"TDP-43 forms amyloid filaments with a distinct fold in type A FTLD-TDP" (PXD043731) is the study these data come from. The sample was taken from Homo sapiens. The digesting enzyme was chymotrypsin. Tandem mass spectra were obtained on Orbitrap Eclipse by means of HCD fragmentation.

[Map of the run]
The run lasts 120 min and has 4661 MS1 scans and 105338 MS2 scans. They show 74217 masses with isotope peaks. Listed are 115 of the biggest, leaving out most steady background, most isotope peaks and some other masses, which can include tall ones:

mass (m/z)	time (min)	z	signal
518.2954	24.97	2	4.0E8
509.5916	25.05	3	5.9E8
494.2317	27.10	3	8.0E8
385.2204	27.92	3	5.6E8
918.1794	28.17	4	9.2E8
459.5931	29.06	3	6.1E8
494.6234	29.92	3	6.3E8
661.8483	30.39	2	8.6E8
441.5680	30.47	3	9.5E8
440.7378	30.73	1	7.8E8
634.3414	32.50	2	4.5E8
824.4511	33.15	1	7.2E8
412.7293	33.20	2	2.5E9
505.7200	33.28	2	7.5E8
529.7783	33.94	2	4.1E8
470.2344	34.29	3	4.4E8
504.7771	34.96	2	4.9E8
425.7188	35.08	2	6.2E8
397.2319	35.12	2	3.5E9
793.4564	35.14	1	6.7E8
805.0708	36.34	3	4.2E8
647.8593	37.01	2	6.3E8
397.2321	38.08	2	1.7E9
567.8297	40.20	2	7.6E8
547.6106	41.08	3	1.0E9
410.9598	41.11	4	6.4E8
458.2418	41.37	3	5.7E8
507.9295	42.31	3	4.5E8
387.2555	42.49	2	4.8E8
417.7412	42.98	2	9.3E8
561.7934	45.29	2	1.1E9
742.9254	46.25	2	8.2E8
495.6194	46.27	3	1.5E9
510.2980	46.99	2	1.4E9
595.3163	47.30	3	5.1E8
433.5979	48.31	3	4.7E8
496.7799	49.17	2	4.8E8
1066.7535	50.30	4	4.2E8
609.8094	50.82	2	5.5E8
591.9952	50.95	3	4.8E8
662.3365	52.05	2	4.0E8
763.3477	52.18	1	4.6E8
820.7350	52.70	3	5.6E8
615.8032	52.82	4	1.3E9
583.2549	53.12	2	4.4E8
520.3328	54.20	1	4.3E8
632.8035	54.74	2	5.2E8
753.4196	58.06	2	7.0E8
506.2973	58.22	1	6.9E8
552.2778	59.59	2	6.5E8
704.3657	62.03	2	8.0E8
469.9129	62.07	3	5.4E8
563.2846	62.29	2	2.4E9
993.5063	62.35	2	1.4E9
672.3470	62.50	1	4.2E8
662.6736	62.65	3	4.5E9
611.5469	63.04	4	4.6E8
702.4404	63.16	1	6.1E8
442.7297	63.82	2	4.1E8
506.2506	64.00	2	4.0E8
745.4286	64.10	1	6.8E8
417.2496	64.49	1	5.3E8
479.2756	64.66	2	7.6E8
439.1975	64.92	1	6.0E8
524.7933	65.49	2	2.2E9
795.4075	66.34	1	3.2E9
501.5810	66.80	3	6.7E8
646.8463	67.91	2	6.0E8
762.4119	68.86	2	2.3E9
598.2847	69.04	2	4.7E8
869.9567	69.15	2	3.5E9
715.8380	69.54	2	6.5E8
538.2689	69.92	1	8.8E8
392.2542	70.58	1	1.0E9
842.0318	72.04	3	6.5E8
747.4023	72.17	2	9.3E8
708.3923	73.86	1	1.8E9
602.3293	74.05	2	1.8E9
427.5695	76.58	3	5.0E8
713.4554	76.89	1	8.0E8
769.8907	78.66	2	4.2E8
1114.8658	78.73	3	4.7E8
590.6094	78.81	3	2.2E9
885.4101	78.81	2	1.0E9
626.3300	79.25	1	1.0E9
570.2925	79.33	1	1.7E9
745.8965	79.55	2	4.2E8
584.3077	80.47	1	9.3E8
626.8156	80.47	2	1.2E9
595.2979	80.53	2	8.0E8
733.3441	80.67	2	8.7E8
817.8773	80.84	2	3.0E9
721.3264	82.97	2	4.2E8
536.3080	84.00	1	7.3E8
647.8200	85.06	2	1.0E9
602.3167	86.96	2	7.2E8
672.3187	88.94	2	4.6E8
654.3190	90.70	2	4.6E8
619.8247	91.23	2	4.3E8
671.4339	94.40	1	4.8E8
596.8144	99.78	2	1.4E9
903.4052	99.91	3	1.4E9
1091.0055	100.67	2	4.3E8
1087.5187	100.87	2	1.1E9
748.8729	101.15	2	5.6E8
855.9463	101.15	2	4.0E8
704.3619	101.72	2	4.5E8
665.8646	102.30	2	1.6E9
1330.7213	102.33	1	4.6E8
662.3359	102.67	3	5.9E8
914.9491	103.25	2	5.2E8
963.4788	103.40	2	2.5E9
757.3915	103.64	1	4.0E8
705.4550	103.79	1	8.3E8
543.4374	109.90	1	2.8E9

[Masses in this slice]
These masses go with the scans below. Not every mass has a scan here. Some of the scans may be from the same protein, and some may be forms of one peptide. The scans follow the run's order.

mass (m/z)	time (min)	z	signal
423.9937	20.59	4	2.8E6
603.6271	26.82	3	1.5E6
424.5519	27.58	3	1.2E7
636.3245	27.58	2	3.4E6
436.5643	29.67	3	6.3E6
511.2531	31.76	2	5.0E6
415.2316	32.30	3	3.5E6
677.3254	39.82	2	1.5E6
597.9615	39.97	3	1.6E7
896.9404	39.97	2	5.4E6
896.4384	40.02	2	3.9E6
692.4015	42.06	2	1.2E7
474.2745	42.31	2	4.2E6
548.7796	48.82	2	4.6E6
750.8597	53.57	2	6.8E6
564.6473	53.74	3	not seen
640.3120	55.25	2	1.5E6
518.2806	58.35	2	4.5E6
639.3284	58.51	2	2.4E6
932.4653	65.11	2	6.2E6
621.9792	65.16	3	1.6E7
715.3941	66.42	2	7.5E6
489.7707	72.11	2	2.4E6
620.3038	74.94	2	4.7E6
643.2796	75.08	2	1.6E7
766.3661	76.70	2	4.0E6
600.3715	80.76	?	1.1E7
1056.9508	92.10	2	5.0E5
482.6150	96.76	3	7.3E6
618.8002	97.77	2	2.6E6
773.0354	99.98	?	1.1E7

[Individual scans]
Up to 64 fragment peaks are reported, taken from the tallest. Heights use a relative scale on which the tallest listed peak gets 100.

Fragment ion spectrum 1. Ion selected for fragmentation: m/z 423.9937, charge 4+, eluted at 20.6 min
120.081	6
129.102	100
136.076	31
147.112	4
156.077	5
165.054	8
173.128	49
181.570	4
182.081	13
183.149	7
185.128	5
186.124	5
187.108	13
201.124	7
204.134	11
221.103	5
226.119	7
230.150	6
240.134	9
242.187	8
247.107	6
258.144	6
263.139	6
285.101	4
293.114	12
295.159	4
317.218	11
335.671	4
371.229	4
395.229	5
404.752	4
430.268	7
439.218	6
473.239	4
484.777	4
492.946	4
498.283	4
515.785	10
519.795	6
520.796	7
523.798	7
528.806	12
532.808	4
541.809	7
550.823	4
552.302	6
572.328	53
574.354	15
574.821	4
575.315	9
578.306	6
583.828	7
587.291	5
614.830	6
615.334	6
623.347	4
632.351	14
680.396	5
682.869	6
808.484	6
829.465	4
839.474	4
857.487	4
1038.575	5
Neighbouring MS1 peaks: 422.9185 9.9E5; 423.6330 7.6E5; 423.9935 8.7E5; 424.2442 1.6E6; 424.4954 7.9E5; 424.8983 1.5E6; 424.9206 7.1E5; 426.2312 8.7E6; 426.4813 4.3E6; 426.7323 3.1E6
Fragment ions:
y1: 182.081
y3: 439.218
y4: 552.302
y5: 680.396
y6: 808.484
y6(2+): 404.752
y8: 1038.575
y8(2+): 519.795
y9(2+): 583.828
y10(2+): 632.351
y11(2+): 682.869
y12(3+): 498.283
b2: 201.124
b4: 430.268
y2-H2O: 293.114
y9-H2O(2+): 574.821
y9-NH3(2+): 575.315
y10-H2O(2+): 623.347
a2: 173.128
int. LKE: 371.229
imm. Y: 136.076
Proposed sequence: SLKTPQTEKKLKEY
Estimated probability: 99%

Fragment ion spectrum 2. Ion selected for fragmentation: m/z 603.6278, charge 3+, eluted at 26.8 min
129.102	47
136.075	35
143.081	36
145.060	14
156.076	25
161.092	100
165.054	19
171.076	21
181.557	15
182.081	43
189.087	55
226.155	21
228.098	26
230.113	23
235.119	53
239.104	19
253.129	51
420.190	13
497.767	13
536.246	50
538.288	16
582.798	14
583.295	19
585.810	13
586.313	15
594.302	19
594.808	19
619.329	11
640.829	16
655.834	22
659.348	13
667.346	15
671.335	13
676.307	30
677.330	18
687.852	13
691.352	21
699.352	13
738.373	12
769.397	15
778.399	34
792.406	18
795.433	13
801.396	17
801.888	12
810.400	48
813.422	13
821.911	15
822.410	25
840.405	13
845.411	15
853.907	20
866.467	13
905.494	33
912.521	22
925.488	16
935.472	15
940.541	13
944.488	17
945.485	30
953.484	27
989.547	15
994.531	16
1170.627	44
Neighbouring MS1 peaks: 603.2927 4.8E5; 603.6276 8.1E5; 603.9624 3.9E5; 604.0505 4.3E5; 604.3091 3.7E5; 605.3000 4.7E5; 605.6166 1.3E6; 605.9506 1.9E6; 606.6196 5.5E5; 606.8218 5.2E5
Fragment ions:
y1: 182.081
y2: 239.104
y6: 676.307
y9: 945.485
y11: 1170.627
y11(2+): 585.810
y12(2+): 659.348
y13(2+): 687.852
y14(2+): 738.373
y16(2+): 810.400
y17(2+): 853.907
b2: 189.087
y4-H2O: 420.190
y16-CH4SO(2+): 778.399
y16-H2O(2+): 801.396
y16-NH3(2+): 801.888
y17-CH4SO(2+): 821.911
y17-NH3(2+): 845.411
b2-H2O: 171.076
b3-H2O: 228.098
b14-NH3(2+): 677.330
a2: 161.092
imm. Y: 136.075
y11(2+) iso1: 586.313
y17-CH4SO(2+) iso1: 822.410
Proposed sequence: TSGSTGM(+15.99)PKGIVHTQAGY isolated at M+1
Estimated probability: 99%

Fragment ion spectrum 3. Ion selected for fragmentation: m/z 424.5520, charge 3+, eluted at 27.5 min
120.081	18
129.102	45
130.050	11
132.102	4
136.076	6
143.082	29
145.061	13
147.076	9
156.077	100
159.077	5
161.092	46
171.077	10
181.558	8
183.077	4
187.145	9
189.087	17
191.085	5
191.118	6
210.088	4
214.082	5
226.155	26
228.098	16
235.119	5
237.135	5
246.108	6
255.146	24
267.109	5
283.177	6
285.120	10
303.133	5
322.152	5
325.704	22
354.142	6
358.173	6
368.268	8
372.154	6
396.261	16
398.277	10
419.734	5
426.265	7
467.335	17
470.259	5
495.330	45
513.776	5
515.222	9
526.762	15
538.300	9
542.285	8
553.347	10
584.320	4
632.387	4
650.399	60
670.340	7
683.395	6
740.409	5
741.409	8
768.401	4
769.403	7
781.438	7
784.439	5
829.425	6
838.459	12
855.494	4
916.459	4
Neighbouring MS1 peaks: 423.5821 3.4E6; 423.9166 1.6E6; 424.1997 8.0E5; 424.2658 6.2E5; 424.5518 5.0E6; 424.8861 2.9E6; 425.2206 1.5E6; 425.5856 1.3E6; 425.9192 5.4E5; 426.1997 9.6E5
Fragment ions:
y1: 156.077
y2: 255.146
y5: 553.347
y6: 650.399
y6(2+): 325.704
y7: 781.438
y8: 838.459
y8(2+): 419.734
y9(2+): 470.259
y10(2+): 513.776
y11(2+): 542.285
b2: 189.087
b3: 246.108
y2-H2O: 237.135
b2-H2O: 171.077
b3-H2O: 228.098
a2: 161.092
int. SG: 145.061
int. TG: 159.077
int. PK: 226.155
int. PKG: 283.177
int. GSTG: 303.133
int. PKGI: 396.261
int. KGIV: 398.277
int. PKGIV: 495.330
Proposed sequence: TSGSTGMPKGIVH
Estimated probability: 99%

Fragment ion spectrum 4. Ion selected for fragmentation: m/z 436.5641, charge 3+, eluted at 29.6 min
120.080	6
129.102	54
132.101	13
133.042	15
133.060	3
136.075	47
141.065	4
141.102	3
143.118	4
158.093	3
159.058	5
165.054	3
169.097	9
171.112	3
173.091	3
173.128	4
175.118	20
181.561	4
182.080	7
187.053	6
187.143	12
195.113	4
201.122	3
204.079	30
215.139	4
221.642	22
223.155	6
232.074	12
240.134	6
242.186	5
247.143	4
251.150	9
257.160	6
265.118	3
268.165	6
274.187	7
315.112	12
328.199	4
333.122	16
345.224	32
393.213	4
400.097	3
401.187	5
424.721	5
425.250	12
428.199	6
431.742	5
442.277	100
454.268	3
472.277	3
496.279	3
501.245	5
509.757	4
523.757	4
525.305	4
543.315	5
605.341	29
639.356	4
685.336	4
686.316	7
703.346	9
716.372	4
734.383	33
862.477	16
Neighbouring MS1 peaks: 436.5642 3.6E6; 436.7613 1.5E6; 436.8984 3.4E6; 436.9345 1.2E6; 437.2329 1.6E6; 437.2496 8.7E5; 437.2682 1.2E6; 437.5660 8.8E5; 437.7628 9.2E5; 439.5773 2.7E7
Fragment ions:
y1: 175.118
y2: 274.187
y3: 345.224
y4: 442.277
y4(2+): 221.642
y5: 605.341
y6: 734.383
y7: 862.477
y7(2+): 431.742
b2: 232.074
b3: 333.122
b6: 703.346
y1-NH3: 158.093
y2-NH3: 257.160
y3-NH3: 328.199
y4-NH3: 425.250
y6-H2O: 716.372
b3-H2O: 315.112
b4-H2O: 428.199
b6-H2O: 685.336
b6-NH3: 686.316
a1: 133.042
a2: 204.079
int. PA-CO: 141.102
int. AV-CO: 143.118
int. PA: 169.097
int. AV: 171.112
int. AT: 173.091
int. TL-CO: 187.143
int. TL: 215.139
int. LK: 242.186
int. PAV: 268.165
int. TLKE: 472.277
imm. Y: 136.075
Proposed sequence: C(+57.02)ATLKEYPAVR
Estimated probability: 90%

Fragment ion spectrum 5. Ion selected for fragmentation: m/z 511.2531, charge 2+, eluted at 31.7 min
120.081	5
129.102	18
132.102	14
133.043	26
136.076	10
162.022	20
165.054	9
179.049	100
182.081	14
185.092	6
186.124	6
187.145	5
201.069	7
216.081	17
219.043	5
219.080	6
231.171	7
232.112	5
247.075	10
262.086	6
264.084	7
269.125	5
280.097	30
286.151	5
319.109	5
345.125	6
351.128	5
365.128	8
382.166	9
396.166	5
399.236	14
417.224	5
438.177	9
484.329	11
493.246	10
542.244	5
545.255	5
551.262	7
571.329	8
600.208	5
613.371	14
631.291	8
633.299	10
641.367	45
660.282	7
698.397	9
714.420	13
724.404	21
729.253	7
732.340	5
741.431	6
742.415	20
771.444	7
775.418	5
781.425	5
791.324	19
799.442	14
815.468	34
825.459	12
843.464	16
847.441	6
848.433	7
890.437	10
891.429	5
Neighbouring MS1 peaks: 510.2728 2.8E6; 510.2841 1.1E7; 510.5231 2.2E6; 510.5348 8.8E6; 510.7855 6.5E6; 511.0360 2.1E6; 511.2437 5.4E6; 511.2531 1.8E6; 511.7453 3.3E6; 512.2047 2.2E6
Fragment ions:
y1: 179.049
y2: 280.097
b2: 286.151
b3: 399.236
b5: 641.367
b6: 742.415
b7: 843.464
y2-H2O: 262.086
b2-NH3: 269.125
b6-H2O: 724.404
b7-H2O: 825.459
a5: 613.371
a6: 714.420
a7: 815.468
imm. C(cam): 133.043
Proposed sequence: RELLETTC(+57.02)
Estimated probability: 99%

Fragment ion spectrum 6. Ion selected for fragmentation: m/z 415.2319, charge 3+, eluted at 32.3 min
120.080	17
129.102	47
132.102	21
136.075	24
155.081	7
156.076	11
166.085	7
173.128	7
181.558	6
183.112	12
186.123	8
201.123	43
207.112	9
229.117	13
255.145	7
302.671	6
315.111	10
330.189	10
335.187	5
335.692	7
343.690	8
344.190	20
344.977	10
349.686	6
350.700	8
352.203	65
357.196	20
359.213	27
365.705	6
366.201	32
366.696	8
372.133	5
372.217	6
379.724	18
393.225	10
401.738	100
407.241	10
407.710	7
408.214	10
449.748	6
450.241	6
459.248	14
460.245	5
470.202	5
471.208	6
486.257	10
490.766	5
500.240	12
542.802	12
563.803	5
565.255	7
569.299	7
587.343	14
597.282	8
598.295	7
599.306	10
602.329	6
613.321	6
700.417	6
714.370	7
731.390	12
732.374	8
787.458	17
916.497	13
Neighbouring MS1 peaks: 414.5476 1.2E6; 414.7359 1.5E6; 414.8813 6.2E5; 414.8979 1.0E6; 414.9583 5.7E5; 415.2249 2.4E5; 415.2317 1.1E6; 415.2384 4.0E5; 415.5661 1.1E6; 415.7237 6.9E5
Fragment ions:
y1: 166.085
y3: 459.248
y4: 587.343
y5: 700.417
y6: 787.458
y7: 916.497
b2: 229.117
b7(2+): 393.225
y7-H2O(2+): 449.748
y7-NH3(2+): 450.241
y9-H2O(2+): 563.803
a2: 201.123
imm. F: 120.080
Proposed sequence: VEVESIKRHF
Estimated probability: 99%

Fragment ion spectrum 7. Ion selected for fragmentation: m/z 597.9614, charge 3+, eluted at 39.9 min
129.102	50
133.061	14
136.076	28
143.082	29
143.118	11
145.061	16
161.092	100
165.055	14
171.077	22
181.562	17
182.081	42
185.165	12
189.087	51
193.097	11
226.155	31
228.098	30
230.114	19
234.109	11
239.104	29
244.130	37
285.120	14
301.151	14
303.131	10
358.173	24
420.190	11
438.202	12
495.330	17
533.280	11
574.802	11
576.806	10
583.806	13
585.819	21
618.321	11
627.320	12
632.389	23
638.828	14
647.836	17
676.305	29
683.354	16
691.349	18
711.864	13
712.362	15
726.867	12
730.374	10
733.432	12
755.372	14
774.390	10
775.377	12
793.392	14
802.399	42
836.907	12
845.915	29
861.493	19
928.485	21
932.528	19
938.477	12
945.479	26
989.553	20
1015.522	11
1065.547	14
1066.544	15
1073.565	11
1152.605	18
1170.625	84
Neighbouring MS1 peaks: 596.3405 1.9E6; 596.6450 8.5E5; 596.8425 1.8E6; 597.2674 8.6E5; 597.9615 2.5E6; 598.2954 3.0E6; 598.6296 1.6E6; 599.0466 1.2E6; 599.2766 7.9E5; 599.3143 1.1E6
Relative to scan 3, the neutral mass is about 520.23 Da heavier. The peaks in common include that scan's b2. Shifted by that mass, divided by the ion's charge: that scan's y1 to 676.305 (y6 here), y2 to 775.377 (y7 here), y5 to 1073.565 (y10 here), y6 to 1170.625 (y11 here), y6(2+) to 585.819 (y11(2+) here).
Fragment ions:
y1: 182.081
y2: 239.104
y4: 438.202
y6: 676.305
y7: 775.377
y9: 945.479
y10: 1073.565
y11: 1170.625
y11(2+): 585.819
y14(2+): 730.374
y16(2+): 802.399
y17(2+): 845.915
b2: 189.087
b13(2+): 627.320
y4-H2O: 420.190
y11-H2O(2+): 576.806
y16-H2O(2+): 793.392
y17-H2O(2+): 836.907
b2-H2O: 171.077
b3-H2O: 228.098
a2: 161.092
int. SG: 145.061
int. PK: 226.155
int. TQ: 230.114
int. TQA: 301.151
int. GSTG: 303.131
int. TQAG: 358.173
int. PKGIV: 495.330
int. PKGIVH: 632.389
imm. Y: 136.076
Proposed sequence: TSGSTGMPKGIVHTQAGY
Estimated probability: 99%

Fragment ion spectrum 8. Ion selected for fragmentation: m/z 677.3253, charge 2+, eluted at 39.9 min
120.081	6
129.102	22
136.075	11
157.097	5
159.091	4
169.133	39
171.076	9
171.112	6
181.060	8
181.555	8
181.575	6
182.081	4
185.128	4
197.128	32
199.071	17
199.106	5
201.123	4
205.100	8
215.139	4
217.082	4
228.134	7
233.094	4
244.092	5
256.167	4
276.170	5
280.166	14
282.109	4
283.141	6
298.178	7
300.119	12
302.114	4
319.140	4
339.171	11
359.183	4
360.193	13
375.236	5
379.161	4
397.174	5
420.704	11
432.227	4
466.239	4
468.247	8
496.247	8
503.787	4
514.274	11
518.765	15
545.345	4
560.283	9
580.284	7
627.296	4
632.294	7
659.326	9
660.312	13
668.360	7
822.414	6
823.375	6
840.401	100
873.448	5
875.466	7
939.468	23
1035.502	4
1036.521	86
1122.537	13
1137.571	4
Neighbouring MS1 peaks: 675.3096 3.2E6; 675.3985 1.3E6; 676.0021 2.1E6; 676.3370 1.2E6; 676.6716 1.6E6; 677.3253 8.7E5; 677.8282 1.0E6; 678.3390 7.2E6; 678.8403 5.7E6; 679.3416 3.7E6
Fragment ions:
y1: 182.081
y4: 466.239
y5: 580.284
y6(2+): 339.171
y7: 840.401
y7(2+): 420.704
y8: 939.468
y9: 1036.521
y9(2+): 518.765
y10: 1137.571
b2: 217.082
y6-NH3: 660.312
y7-NH3: 823.375
y10-H2O(2+): 560.283
b2-H2O: 199.071
b3-H2O: 300.119
b4-H2O: 397.174
int. PV-CO: 169.133
int. TP-CO: 171.112
int. PV: 197.128
int. TP: 199.106
int. TPV-H2O: 280.166
int. PNA: 283.141
int. TPV: 298.178
int. PVY: 360.193
imm. Y: 136.075
Proposed sequence: ESTPVYPNAGRY
Estimated probability: 99%

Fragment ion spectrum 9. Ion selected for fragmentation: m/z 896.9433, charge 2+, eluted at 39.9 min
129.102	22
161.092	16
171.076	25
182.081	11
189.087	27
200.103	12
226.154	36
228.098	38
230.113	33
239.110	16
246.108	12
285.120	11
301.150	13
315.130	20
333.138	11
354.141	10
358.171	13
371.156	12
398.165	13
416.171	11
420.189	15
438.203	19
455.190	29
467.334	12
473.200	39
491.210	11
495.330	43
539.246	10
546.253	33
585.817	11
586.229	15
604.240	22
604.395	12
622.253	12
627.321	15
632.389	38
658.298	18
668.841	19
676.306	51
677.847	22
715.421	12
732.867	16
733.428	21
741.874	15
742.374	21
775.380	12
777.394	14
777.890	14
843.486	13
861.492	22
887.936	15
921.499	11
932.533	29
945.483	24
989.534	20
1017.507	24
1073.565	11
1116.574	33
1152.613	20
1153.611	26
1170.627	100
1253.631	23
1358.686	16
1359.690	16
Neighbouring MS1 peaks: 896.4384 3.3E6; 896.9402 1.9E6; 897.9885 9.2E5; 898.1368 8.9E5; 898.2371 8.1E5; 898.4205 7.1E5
Fragment ions:
y1: 182.081
y4: 438.203
y5: 539.246
y6: 676.306
y7: 775.380
y9: 945.483
y10: 1073.565
y11: 1170.627
y11(2+): 585.817
y13: 1358.686
b2: 189.087
b3: 246.108
b4: 333.138
b6: 491.210
b7: 622.253
b11: 1017.507
b12: 1116.574
b13: 1253.631
b13(2+): 627.321
b14(2+): 677.847
b15(2+): 741.874
b16(2+): 777.394
y4-H2O: 420.189
y6-H2O: 658.298
y11-H2O: 1152.613
y11-NH3: 1153.611
b2-H2O: 171.076
b3-H2O: 228.098
b4-H2O: 315.130
b5-H2O: 416.171
b6-H2O: 473.200
b7-H2O: 604.240
b14-H2O(2+): 668.841
b15-H2O(2+): 732.867
a2: 161.092
p-NH3(2+): 887.936
int. QA: 200.103
int. PK: 226.154
int. TQ: 230.113
int. TQA: 301.150
int. TQAG: 358.171
int. PKGIV: 495.330
int. PKGIVH: 632.389
b15(2+) iso1: 742.374
b16(2+) iso1: 777.890
y13 iso1: 1359.690
Proposed sequence: TSGSTGMPKGIVHTQAGY isolated at M+1
Estimated probability: 99%

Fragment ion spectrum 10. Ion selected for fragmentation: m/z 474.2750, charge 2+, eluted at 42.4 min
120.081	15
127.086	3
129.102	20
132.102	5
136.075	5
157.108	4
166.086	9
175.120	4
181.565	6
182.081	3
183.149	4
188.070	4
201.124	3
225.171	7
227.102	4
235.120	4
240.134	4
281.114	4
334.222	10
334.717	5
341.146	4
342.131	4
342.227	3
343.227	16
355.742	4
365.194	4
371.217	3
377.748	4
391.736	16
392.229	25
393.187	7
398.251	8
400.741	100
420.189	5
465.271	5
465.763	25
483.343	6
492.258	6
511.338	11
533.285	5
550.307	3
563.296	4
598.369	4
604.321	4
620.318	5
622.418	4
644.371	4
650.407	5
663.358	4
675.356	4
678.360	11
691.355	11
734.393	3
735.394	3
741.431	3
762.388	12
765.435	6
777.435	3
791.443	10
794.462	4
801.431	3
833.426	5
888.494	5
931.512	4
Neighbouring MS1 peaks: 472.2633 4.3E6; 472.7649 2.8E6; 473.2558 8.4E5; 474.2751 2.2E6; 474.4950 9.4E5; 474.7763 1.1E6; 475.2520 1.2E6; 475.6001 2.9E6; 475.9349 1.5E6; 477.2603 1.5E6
Fragment ions:
y1: 166.086
y2: 281.114
y4: 550.307
y6: 678.360
y7: 791.443
b4: 398.251
b5: 511.338
b6(2+): 334.222
b7(2+): 391.736
y3-NH3: 420.189
b6-NH3: 650.407
b7-NH3: 765.435
a5: 483.343
p-H2O(2+): 465.271
p-NH3(2+): 465.763
imm. F: 120.081
Proposed sequence: RLAGIRDF
Estimated probability: 90%
Alternative assignments: RQLLRDF (10%)
More than one peptide fits the precursor and some of the fragments.

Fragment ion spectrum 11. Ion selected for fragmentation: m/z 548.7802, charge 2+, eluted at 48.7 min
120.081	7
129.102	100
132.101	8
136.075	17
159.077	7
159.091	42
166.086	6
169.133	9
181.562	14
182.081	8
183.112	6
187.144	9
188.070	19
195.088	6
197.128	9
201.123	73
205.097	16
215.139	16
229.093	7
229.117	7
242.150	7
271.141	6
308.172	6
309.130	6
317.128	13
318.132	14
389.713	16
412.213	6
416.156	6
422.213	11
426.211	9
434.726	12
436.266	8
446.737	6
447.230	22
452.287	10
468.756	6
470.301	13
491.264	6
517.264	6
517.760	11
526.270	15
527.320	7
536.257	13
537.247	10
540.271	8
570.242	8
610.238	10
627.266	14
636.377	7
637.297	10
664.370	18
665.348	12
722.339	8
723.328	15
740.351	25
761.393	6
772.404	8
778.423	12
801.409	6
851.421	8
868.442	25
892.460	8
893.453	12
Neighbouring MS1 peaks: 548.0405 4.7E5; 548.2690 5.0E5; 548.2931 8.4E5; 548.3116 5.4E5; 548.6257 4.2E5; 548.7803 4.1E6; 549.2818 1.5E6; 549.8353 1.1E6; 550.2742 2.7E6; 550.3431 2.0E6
Fragment ions:
y1: 205.097
y4: 570.242
y5: 627.266
y6: 740.351
y7: 868.442
y7(2+): 434.726
y8(2+): 491.264
b2: 229.117
b4: 470.301
b5: 527.320
b6: 664.370
b7: 778.423
b7(2+): 389.713
b8: 892.460
b8(2+): 446.737
y3-NH3: 416.156
y5-NH3: 610.238
y6-NH3: 723.328
y7-NH3: 851.421
y7-NH3(2+): 426.211
b4-H2O: 452.287
b7-NH3: 761.393
a2: 201.123
p-NH3(2+): 540.271
int. GH: 195.088
int. NN: 229.093
int. LGH: 308.172
int. GHN: 309.130
int. LGHN: 422.213
int. KLGH: 436.266
imm. W: 159.091
Proposed sequence: DLKLGHNNW
Estimated probability: 99%

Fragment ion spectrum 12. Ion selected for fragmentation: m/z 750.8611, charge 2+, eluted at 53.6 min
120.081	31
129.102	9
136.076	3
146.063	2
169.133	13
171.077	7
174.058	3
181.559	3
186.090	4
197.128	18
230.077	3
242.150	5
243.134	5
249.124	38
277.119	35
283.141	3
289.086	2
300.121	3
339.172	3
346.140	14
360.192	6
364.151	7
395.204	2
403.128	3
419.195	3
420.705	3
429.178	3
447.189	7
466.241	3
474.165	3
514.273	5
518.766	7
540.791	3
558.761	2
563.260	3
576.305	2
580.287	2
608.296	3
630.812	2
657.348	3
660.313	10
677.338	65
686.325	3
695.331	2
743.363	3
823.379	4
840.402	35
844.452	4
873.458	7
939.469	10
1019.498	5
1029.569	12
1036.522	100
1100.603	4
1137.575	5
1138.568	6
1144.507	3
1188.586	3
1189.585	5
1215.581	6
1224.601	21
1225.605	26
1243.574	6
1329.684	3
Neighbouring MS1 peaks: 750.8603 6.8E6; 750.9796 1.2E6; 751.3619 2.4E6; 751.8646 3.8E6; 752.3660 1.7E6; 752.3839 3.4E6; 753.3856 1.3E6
Relative to scan 8, this peptide measures about 147.07 Da heavier. Shared peaks include that scan's y5, y6(2+), y7, y7(2+), y8, y9, y9(2+) and y10. Shifted by that mass: scan 8's b2 to 364.151 (b3 here).
Fragment ions:
y3: 395.204
y4: 466.241
y5: 580.287
y6: 677.338
y6(2+): 339.172
y7: 840.402
y7(2+): 420.705
y8: 939.469
y9: 1036.522
y9(2+): 518.766
y10: 1137.575
y11: 1224.601
b2: 277.119
b3: 364.151
y5-NH3: 563.260
y7-NH3: 823.379
y9-NH3: 1019.498
b3-H2O: 346.140
b4-H2O: 447.189
a2: 249.124
int. PV-CO: 169.133
int. PV: 197.128
int. PNA: 283.141
int. PVY: 360.192
imm. F: 120.081
imm. Y: 136.076
y11 iso1: 1225.605
Proposed sequence: FESTPVYPNAGRY
Estimated probability: 99%

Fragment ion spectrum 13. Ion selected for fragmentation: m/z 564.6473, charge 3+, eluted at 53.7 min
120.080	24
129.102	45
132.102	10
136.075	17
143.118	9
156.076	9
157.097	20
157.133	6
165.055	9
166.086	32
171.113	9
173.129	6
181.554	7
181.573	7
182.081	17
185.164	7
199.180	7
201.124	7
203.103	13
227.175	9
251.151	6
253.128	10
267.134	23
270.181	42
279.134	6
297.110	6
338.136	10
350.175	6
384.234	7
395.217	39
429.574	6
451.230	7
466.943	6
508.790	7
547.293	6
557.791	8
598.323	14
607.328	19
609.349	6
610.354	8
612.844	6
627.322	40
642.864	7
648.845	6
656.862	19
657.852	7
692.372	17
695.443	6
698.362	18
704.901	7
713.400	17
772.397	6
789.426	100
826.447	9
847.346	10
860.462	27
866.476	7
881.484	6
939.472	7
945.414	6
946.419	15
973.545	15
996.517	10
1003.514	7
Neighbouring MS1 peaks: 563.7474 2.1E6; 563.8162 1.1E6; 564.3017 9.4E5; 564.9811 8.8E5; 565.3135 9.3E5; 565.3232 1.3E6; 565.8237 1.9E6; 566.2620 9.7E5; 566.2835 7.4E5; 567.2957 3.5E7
Fragment ions:
y1: 166.086
y2: 267.134
y7: 866.476
b6: 627.322
b7: 698.362
b8: 826.447
b10(2+): 557.791
b11(2+): 607.328
b12(2+): 656.862
b13(2+): 713.400
b11-H2O(2+): 598.323
b13-NH3(2+): 704.901
int. RIN: 384.234
imm. F: 120.080
Proposed sequence: AGRINDAKC(+57.02)KVVITF
Estimated probability: 99%

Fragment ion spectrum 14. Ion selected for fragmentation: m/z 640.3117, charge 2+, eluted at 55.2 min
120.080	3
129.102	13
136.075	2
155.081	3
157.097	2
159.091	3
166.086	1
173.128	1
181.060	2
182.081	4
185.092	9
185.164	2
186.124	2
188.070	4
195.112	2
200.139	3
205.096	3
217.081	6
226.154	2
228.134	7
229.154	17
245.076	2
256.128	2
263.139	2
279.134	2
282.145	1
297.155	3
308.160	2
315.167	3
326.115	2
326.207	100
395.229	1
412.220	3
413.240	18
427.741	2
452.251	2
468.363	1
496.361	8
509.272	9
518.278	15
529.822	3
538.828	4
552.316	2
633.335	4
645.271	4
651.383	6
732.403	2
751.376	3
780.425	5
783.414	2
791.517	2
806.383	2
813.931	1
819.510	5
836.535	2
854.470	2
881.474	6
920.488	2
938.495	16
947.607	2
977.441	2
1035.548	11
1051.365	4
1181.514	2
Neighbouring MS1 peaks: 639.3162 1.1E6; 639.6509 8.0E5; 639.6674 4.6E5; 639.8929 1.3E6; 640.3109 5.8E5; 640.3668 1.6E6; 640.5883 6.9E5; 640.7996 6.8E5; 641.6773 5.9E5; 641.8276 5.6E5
Fragment ions:
y1: 182.081
y4: 552.316
y5: 651.383
y6: 780.425
y7: 881.474
y8: 938.495
y9: 1035.548
y9(2+): 518.278
b2: 245.076
y8-H2O: 920.488
y9-H2O(2+): 509.272
a2: 217.081
int. PGT: 256.128
imm. Y: 136.075
Proposed sequence: DEPGTEVRITY
Estimated probability: 99%

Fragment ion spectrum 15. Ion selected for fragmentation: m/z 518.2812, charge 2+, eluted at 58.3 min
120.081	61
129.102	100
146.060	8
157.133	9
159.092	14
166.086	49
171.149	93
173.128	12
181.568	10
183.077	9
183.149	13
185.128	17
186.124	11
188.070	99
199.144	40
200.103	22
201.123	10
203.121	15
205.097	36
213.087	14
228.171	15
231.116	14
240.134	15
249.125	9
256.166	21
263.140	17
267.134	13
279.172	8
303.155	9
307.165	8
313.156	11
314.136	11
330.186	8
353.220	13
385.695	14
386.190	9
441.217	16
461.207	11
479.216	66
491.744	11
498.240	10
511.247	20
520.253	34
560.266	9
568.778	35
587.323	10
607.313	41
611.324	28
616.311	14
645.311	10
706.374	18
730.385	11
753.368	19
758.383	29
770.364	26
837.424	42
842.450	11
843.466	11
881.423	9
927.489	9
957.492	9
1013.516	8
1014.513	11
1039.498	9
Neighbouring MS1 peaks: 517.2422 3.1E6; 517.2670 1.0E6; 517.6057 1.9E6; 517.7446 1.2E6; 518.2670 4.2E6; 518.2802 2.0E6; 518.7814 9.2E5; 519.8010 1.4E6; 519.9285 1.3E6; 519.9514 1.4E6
Fragment ions:
y1: 166.086
y2: 267.134
y4: 479.216
y5: 607.313
y6: 706.374
y7: 837.424
b2: 199.144
b3: 330.186
y2-H2O: 249.125
y4-H2O: 461.207
a2: 171.149
int. PDT: 314.136
imm. F: 120.081
Proposed sequence: VVMVKPDTF
Estimated probability: 99%

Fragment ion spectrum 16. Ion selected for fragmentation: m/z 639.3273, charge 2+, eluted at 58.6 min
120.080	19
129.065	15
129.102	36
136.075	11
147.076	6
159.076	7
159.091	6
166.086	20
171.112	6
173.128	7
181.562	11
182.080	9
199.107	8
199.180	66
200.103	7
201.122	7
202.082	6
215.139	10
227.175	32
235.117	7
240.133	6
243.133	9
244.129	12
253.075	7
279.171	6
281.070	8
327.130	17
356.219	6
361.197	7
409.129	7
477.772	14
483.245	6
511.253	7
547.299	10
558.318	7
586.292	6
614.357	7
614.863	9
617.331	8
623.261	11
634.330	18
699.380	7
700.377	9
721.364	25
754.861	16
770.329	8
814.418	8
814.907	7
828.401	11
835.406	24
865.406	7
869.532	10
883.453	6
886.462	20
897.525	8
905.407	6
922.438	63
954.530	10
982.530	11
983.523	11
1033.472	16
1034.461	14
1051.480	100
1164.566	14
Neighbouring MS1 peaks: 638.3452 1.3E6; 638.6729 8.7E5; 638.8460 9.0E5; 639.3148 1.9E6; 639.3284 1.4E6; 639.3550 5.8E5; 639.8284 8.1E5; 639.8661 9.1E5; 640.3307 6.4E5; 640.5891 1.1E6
Fragment ions:
y2: 361.197
y4: 547.299
y5: 634.330
y6: 721.364
y7: 835.406
y8: 922.438
y9: 1051.480
y10: 1164.566
b2: 227.175
b3: 356.219
y8-NH3: 905.407
y9-H2O: 1033.472
y9-NH3: 1034.461
a2: 199.180
int. SN: 202.082
int. LE-CO: 215.139
int. LE: 243.133
imm. W: 159.091
Proposed sequence: LLESNSSSVRW
Estimated probability: 99%

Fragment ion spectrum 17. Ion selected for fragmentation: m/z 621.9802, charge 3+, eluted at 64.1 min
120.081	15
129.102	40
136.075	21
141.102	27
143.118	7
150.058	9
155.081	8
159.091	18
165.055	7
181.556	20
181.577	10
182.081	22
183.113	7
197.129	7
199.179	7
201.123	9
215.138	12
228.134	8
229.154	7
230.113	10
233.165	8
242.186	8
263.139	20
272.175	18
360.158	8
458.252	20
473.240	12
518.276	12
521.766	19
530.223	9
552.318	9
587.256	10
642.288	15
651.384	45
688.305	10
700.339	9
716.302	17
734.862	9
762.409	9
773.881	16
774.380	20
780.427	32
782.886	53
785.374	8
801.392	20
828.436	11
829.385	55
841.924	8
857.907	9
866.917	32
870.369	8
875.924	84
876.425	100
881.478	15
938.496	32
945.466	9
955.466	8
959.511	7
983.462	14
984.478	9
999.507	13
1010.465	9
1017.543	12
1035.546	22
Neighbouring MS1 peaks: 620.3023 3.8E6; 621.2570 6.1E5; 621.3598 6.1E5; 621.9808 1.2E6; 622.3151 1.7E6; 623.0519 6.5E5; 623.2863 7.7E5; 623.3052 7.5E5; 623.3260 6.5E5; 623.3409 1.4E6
Against scan 14, this peptide measures about 584.31 Da heavier. Recurring here: that scan's y1, y4, y5, y6, y7, y8, y9 and y9(2+). Moved by the same mass: scan 14's b2 to 829.385 (b6 here).
Fragment ions:
y1: 182.081
y4: 552.318
y5: 651.384
y6: 780.427
y7: 881.478
y8: 938.496
y9: 1035.546
y9(2+): 518.276
y13(2+): 782.886
y14(2+): 875.924
b5: 700.339
b6: 829.385
b8: 983.462
b12(2+): 734.862
b14(2+): 841.924
y6-H2O: 762.409
y9-H2O: 1017.543
y13-H2O(2+): 773.881
y13-NH3(2+): 774.380
y14-H2O(2+): 866.917
a2: 272.175
a6: 801.392
a8: 955.466
int. PG: 155.081
int. IT-H2O: 197.129
int. IT: 215.138
int. ERDE: 530.223
int. WERD: 587.256
imm. Y: 136.075
imm. W: 159.091
y14(2+) iso1: 876.425
Proposed sequence: IWERDEPGTEVRITY
Estimated probability: 99%

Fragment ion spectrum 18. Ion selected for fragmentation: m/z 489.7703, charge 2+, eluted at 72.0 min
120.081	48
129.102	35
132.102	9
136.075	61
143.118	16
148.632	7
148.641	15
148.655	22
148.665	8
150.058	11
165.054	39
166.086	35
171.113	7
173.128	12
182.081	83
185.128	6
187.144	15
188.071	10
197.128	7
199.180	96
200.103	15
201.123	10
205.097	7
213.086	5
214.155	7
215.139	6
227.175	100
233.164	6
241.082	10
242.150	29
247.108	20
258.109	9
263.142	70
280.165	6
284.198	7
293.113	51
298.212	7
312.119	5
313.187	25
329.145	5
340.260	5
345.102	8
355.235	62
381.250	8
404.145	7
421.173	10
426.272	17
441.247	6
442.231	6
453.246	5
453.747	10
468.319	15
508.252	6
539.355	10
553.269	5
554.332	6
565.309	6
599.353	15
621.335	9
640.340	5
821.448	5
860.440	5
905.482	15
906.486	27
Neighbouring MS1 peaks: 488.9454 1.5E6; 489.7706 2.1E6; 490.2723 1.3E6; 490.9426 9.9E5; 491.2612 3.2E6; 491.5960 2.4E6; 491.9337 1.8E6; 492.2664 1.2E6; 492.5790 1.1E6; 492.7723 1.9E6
Fragment ions:
y1: 182.081
b2: 227.175
b3: 355.235
b4: 468.319
b5: 539.355
y2-H2O: 293.113
y3-H2O: 421.173
a2: 199.180
int. LA: 185.128
int. AQ: 200.103
int. LQ-CO: 214.155
int. LQ: 242.150
int. QE: 258.109
int. QLA: 313.187
int. AQE: 329.145
int. LQLA: 426.272
int. QLAQ: 441.247
int. LAQE: 442.231
imm. Y: 136.075
Proposed sequence: ILQLAQEY isolated at M+1
Estimated probability: 99%

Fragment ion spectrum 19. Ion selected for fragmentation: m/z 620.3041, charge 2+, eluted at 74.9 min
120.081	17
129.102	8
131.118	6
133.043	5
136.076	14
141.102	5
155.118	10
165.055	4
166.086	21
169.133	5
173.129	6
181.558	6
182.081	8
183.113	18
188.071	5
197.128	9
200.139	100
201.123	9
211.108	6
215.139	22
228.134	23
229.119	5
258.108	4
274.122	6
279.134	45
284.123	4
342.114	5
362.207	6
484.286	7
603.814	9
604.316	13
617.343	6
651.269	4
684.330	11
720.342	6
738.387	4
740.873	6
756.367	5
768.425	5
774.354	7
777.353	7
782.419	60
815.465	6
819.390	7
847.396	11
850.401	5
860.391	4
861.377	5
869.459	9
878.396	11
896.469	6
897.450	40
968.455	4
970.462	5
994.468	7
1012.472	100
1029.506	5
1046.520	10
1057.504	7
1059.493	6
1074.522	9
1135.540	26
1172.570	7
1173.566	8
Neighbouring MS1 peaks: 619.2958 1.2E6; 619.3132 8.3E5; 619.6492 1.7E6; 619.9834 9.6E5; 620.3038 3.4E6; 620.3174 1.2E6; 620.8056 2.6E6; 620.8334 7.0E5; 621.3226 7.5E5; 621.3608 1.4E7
Fragment ions:
y1: 166.086
y3: 362.207
y6: 782.419
y7: 897.450
y8: 1012.472
b2: 228.134
b6: 777.353
b7: 878.396
b9: 1074.522
y8-H2O: 994.468
b2-NH3: 211.108
b7-H2O: 860.391
b7-NH3: 861.377
b9-NH3: 1057.504
a2: 200.139
a7: 850.401
a9: 1046.520
int. PV-CO: 169.133
int. PV: 197.128
int. LD-CO: 201.123
int. LD: 229.119
imm. F: 120.081
imm. Y: 136.076
Proposed sequence: NLDDYRTPVF
Estimated probability: 99%

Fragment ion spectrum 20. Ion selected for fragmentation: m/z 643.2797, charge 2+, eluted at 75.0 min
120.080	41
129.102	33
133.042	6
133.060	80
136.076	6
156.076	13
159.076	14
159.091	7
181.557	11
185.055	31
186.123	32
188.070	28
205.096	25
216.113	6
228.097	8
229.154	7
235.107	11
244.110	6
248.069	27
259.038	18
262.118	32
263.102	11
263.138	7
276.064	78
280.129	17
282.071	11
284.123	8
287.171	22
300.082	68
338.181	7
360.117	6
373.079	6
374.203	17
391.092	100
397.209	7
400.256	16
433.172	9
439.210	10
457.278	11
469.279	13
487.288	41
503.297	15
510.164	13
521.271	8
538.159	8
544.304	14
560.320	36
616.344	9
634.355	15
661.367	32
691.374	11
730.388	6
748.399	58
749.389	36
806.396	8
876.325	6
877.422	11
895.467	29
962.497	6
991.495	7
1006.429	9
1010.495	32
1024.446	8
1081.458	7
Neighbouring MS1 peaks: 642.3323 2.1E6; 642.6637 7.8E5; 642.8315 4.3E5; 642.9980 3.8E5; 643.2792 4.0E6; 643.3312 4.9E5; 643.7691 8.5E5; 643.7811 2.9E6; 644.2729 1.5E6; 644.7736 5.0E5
Fragment ions:
y1: 205.096
y2: 262.118
y4: 503.297
y5: 560.320
y6: 661.367
y7: 748.399
y8: 895.467
y9: 1010.495
b2: 276.064
b3: 391.092
b4: 538.159
b9: 1024.446
b10: 1081.458
y2-H2O: 244.110
y7-H2O: 730.388
b3-H2O: 373.079
b9-H2O: 1006.429
a2: 248.069
a4: 510.164
int. TG: 159.076
int. GK: 186.123
int. FS: 235.107
int. DF: 263.102
int. TGK: 287.171
int. STGK: 374.203
int. TGKI: 400.256
imm. F: 120.080
imm. C(cam): 133.042
imm. W: 159.091
Proposed sequence: DC(+57.02)DFSTGKIGW
Estimated probability: 99%

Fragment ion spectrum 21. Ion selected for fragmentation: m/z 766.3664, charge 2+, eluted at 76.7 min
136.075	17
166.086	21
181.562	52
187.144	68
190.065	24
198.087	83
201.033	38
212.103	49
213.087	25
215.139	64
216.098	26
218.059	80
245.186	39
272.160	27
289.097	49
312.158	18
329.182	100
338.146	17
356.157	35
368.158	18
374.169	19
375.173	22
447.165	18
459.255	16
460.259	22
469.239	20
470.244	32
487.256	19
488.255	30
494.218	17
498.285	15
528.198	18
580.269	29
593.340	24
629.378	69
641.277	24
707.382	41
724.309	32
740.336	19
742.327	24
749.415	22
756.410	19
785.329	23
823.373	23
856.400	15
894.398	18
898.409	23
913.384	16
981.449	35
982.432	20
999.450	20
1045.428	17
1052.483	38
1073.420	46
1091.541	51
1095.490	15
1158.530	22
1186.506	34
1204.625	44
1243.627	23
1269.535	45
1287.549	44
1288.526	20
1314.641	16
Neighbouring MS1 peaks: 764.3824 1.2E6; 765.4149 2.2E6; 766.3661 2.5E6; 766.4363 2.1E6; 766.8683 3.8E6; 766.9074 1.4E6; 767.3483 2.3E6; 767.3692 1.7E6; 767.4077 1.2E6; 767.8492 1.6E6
Fragment ions:
y2: 245.186
y6: 756.410
y11: 1243.627
b2: 218.059
b3: 289.097
b5: 447.165
b9: 913.384
b10: 1073.420
b11: 1186.506
b12: 1287.549
b10-H2O(2+): 528.198
b12-H2O: 1269.535
a2: 190.065
a10: 1045.428
int. AVT: 272.160
int. ASAV: 329.182
int. TEH: 368.158
int. C(+57.02)IT: 375.173
int. C(+57.02)ITL: 488.255
Proposed sequence: GC(+57.02)ASAVTEHC(+57.02)ITLL
Estimated probability: 99%

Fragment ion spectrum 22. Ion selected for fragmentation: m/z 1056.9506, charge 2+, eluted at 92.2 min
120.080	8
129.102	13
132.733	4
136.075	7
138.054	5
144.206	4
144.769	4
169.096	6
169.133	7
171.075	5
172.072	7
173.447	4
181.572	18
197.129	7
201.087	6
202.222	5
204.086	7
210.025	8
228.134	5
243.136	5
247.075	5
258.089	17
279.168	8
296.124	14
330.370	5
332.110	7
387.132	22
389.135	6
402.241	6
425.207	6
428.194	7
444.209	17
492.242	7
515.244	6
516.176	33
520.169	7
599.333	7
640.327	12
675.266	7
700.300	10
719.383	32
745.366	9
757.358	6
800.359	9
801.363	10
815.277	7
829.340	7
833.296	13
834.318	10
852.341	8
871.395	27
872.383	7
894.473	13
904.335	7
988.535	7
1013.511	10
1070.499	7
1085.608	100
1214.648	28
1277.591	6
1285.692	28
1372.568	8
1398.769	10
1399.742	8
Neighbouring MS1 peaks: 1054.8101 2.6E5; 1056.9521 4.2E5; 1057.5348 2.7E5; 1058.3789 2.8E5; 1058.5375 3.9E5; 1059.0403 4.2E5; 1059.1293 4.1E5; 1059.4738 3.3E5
Fragment ions:
y2: 279.168
b4: 444.209
b6: 640.327
b7: 800.359
b8: 871.395
b13: 1372.568
b16(2+): 852.341
imm. F: 120.080
Proposed sequence: AKEDPVC(+57.02)APESMGSEDMLF
Estimated probability: 90%

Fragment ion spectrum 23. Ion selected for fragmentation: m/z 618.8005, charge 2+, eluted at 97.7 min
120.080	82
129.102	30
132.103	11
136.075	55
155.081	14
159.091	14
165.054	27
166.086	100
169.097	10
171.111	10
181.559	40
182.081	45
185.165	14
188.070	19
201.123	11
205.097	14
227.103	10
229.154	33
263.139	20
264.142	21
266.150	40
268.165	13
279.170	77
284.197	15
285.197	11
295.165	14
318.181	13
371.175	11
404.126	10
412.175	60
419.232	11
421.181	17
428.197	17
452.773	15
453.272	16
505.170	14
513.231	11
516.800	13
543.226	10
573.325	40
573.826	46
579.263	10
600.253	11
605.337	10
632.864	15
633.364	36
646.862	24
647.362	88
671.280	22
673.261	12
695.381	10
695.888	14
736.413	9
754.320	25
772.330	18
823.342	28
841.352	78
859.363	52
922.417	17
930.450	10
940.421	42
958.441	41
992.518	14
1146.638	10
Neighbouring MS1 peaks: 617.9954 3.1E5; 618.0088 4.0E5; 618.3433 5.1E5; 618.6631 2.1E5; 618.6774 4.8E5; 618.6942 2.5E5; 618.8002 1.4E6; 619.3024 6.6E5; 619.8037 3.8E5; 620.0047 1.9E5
Fragment ions:
y1: 166.086
y2: 279.170
b2: 155.081
b3: 268.165
b4: 428.197
b5: 543.226
b6: 600.253
b7: 671.280
b8: 772.330
b9: 859.363
b10: 958.441
b8-H2O: 754.320
b9-H2O: 841.352
b10-H2O: 940.421
int. PLC(+57.02): 371.175
int. C(+57.02)N(+0.98)GA: 404.126
imm. F: 120.080
Proposed sequence: GPLC(+57.02)N(+0.98)GATSVLF
Estimated probability: 98%

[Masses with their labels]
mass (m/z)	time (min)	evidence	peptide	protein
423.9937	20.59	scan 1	SLKTPQTEKKLKEY	UBR4
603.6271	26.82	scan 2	TSGSTGM(+15.99)PKGIVHTQAGY isolated at M+1	ACSS1
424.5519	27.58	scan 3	TSGSTGMPKGIVH	ACSS1
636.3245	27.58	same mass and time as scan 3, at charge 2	TSGSTGMPKGIVH	ACSS1
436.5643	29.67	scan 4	C(+57.02)ATLKEYPAVR	-
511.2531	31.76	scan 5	RELLETTC(+57.02)	ACSS1
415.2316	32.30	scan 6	VEVESIKRHF	UBR4
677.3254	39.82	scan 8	ESTPVYPNAGRY	ACSS1
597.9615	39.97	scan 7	TSGSTGMPKGIVHTQAGY	ACSS1
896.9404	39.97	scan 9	TSGSTGMPKGIVHTQAGY isolated at M+1	ACSS1
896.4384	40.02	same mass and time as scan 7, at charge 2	TSGSTGMPKGIVHTQAGY	ACSS1
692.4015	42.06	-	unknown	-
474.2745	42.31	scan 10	RLAGIRDF	UBR4
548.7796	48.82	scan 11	DLKLGHNNW	UBR4
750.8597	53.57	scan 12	FESTPVYPNAGRY	ACSS1
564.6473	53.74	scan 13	AGRINDAKC(+57.02)KVVITF	ACSS1
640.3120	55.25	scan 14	DEPGTEVRITY	ACSS1
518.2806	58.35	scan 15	VVMVKPDTF	UBR4
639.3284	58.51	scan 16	LLESNSSSVRW	UBR4
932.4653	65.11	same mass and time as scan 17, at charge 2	IWERDEPGTEVRITY	ACSS1
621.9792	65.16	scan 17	IWERDEPGTEVRITY	ACSS1
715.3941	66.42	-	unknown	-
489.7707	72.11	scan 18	ILQLAQEY isolated at M+1	UBR4
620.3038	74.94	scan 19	NLDDYRTPVF	UBR4
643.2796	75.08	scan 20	DC(+57.02)DFSTGKIGW	ACSS1
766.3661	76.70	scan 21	GC(+57.02)ASAVTEHC(+57.02)ITLL	UBR4
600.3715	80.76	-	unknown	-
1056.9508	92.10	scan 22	AKEDPVC(+57.02)APESMGSEDMLF	ACSS1
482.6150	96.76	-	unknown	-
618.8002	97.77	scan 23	GPLC(+57.02)N(+0.98)GATSVLF	ACSS1
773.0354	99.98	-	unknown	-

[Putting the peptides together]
- Scans 1, 6, 10, 11, 15, 16, 18, 19 and 21: 9 peptides of E3 ubiquitin-protein ligase UBR4 (UBR4, Q5T4S7). These scans cover residues 2189-2197, 3416-3426, 3476-3489, 3796-3803, 3874-3887, 4120-4128, 4249-4258, 4321-4330 and 4491-4498 of its 5183 residues.
- Scans 2, 3, 5, 7, 8, 9, 12, 13, 14, 17, 20, 22 and 23: 11 peptides of Acetyl-coenzyme A synthetase 2-like, mitochondrial (ACSS1, Q9NUB1). These scans cover residues 92-102, 129-151, 205-219, 272-290, 294-311 and 349-372 of its 689 residues.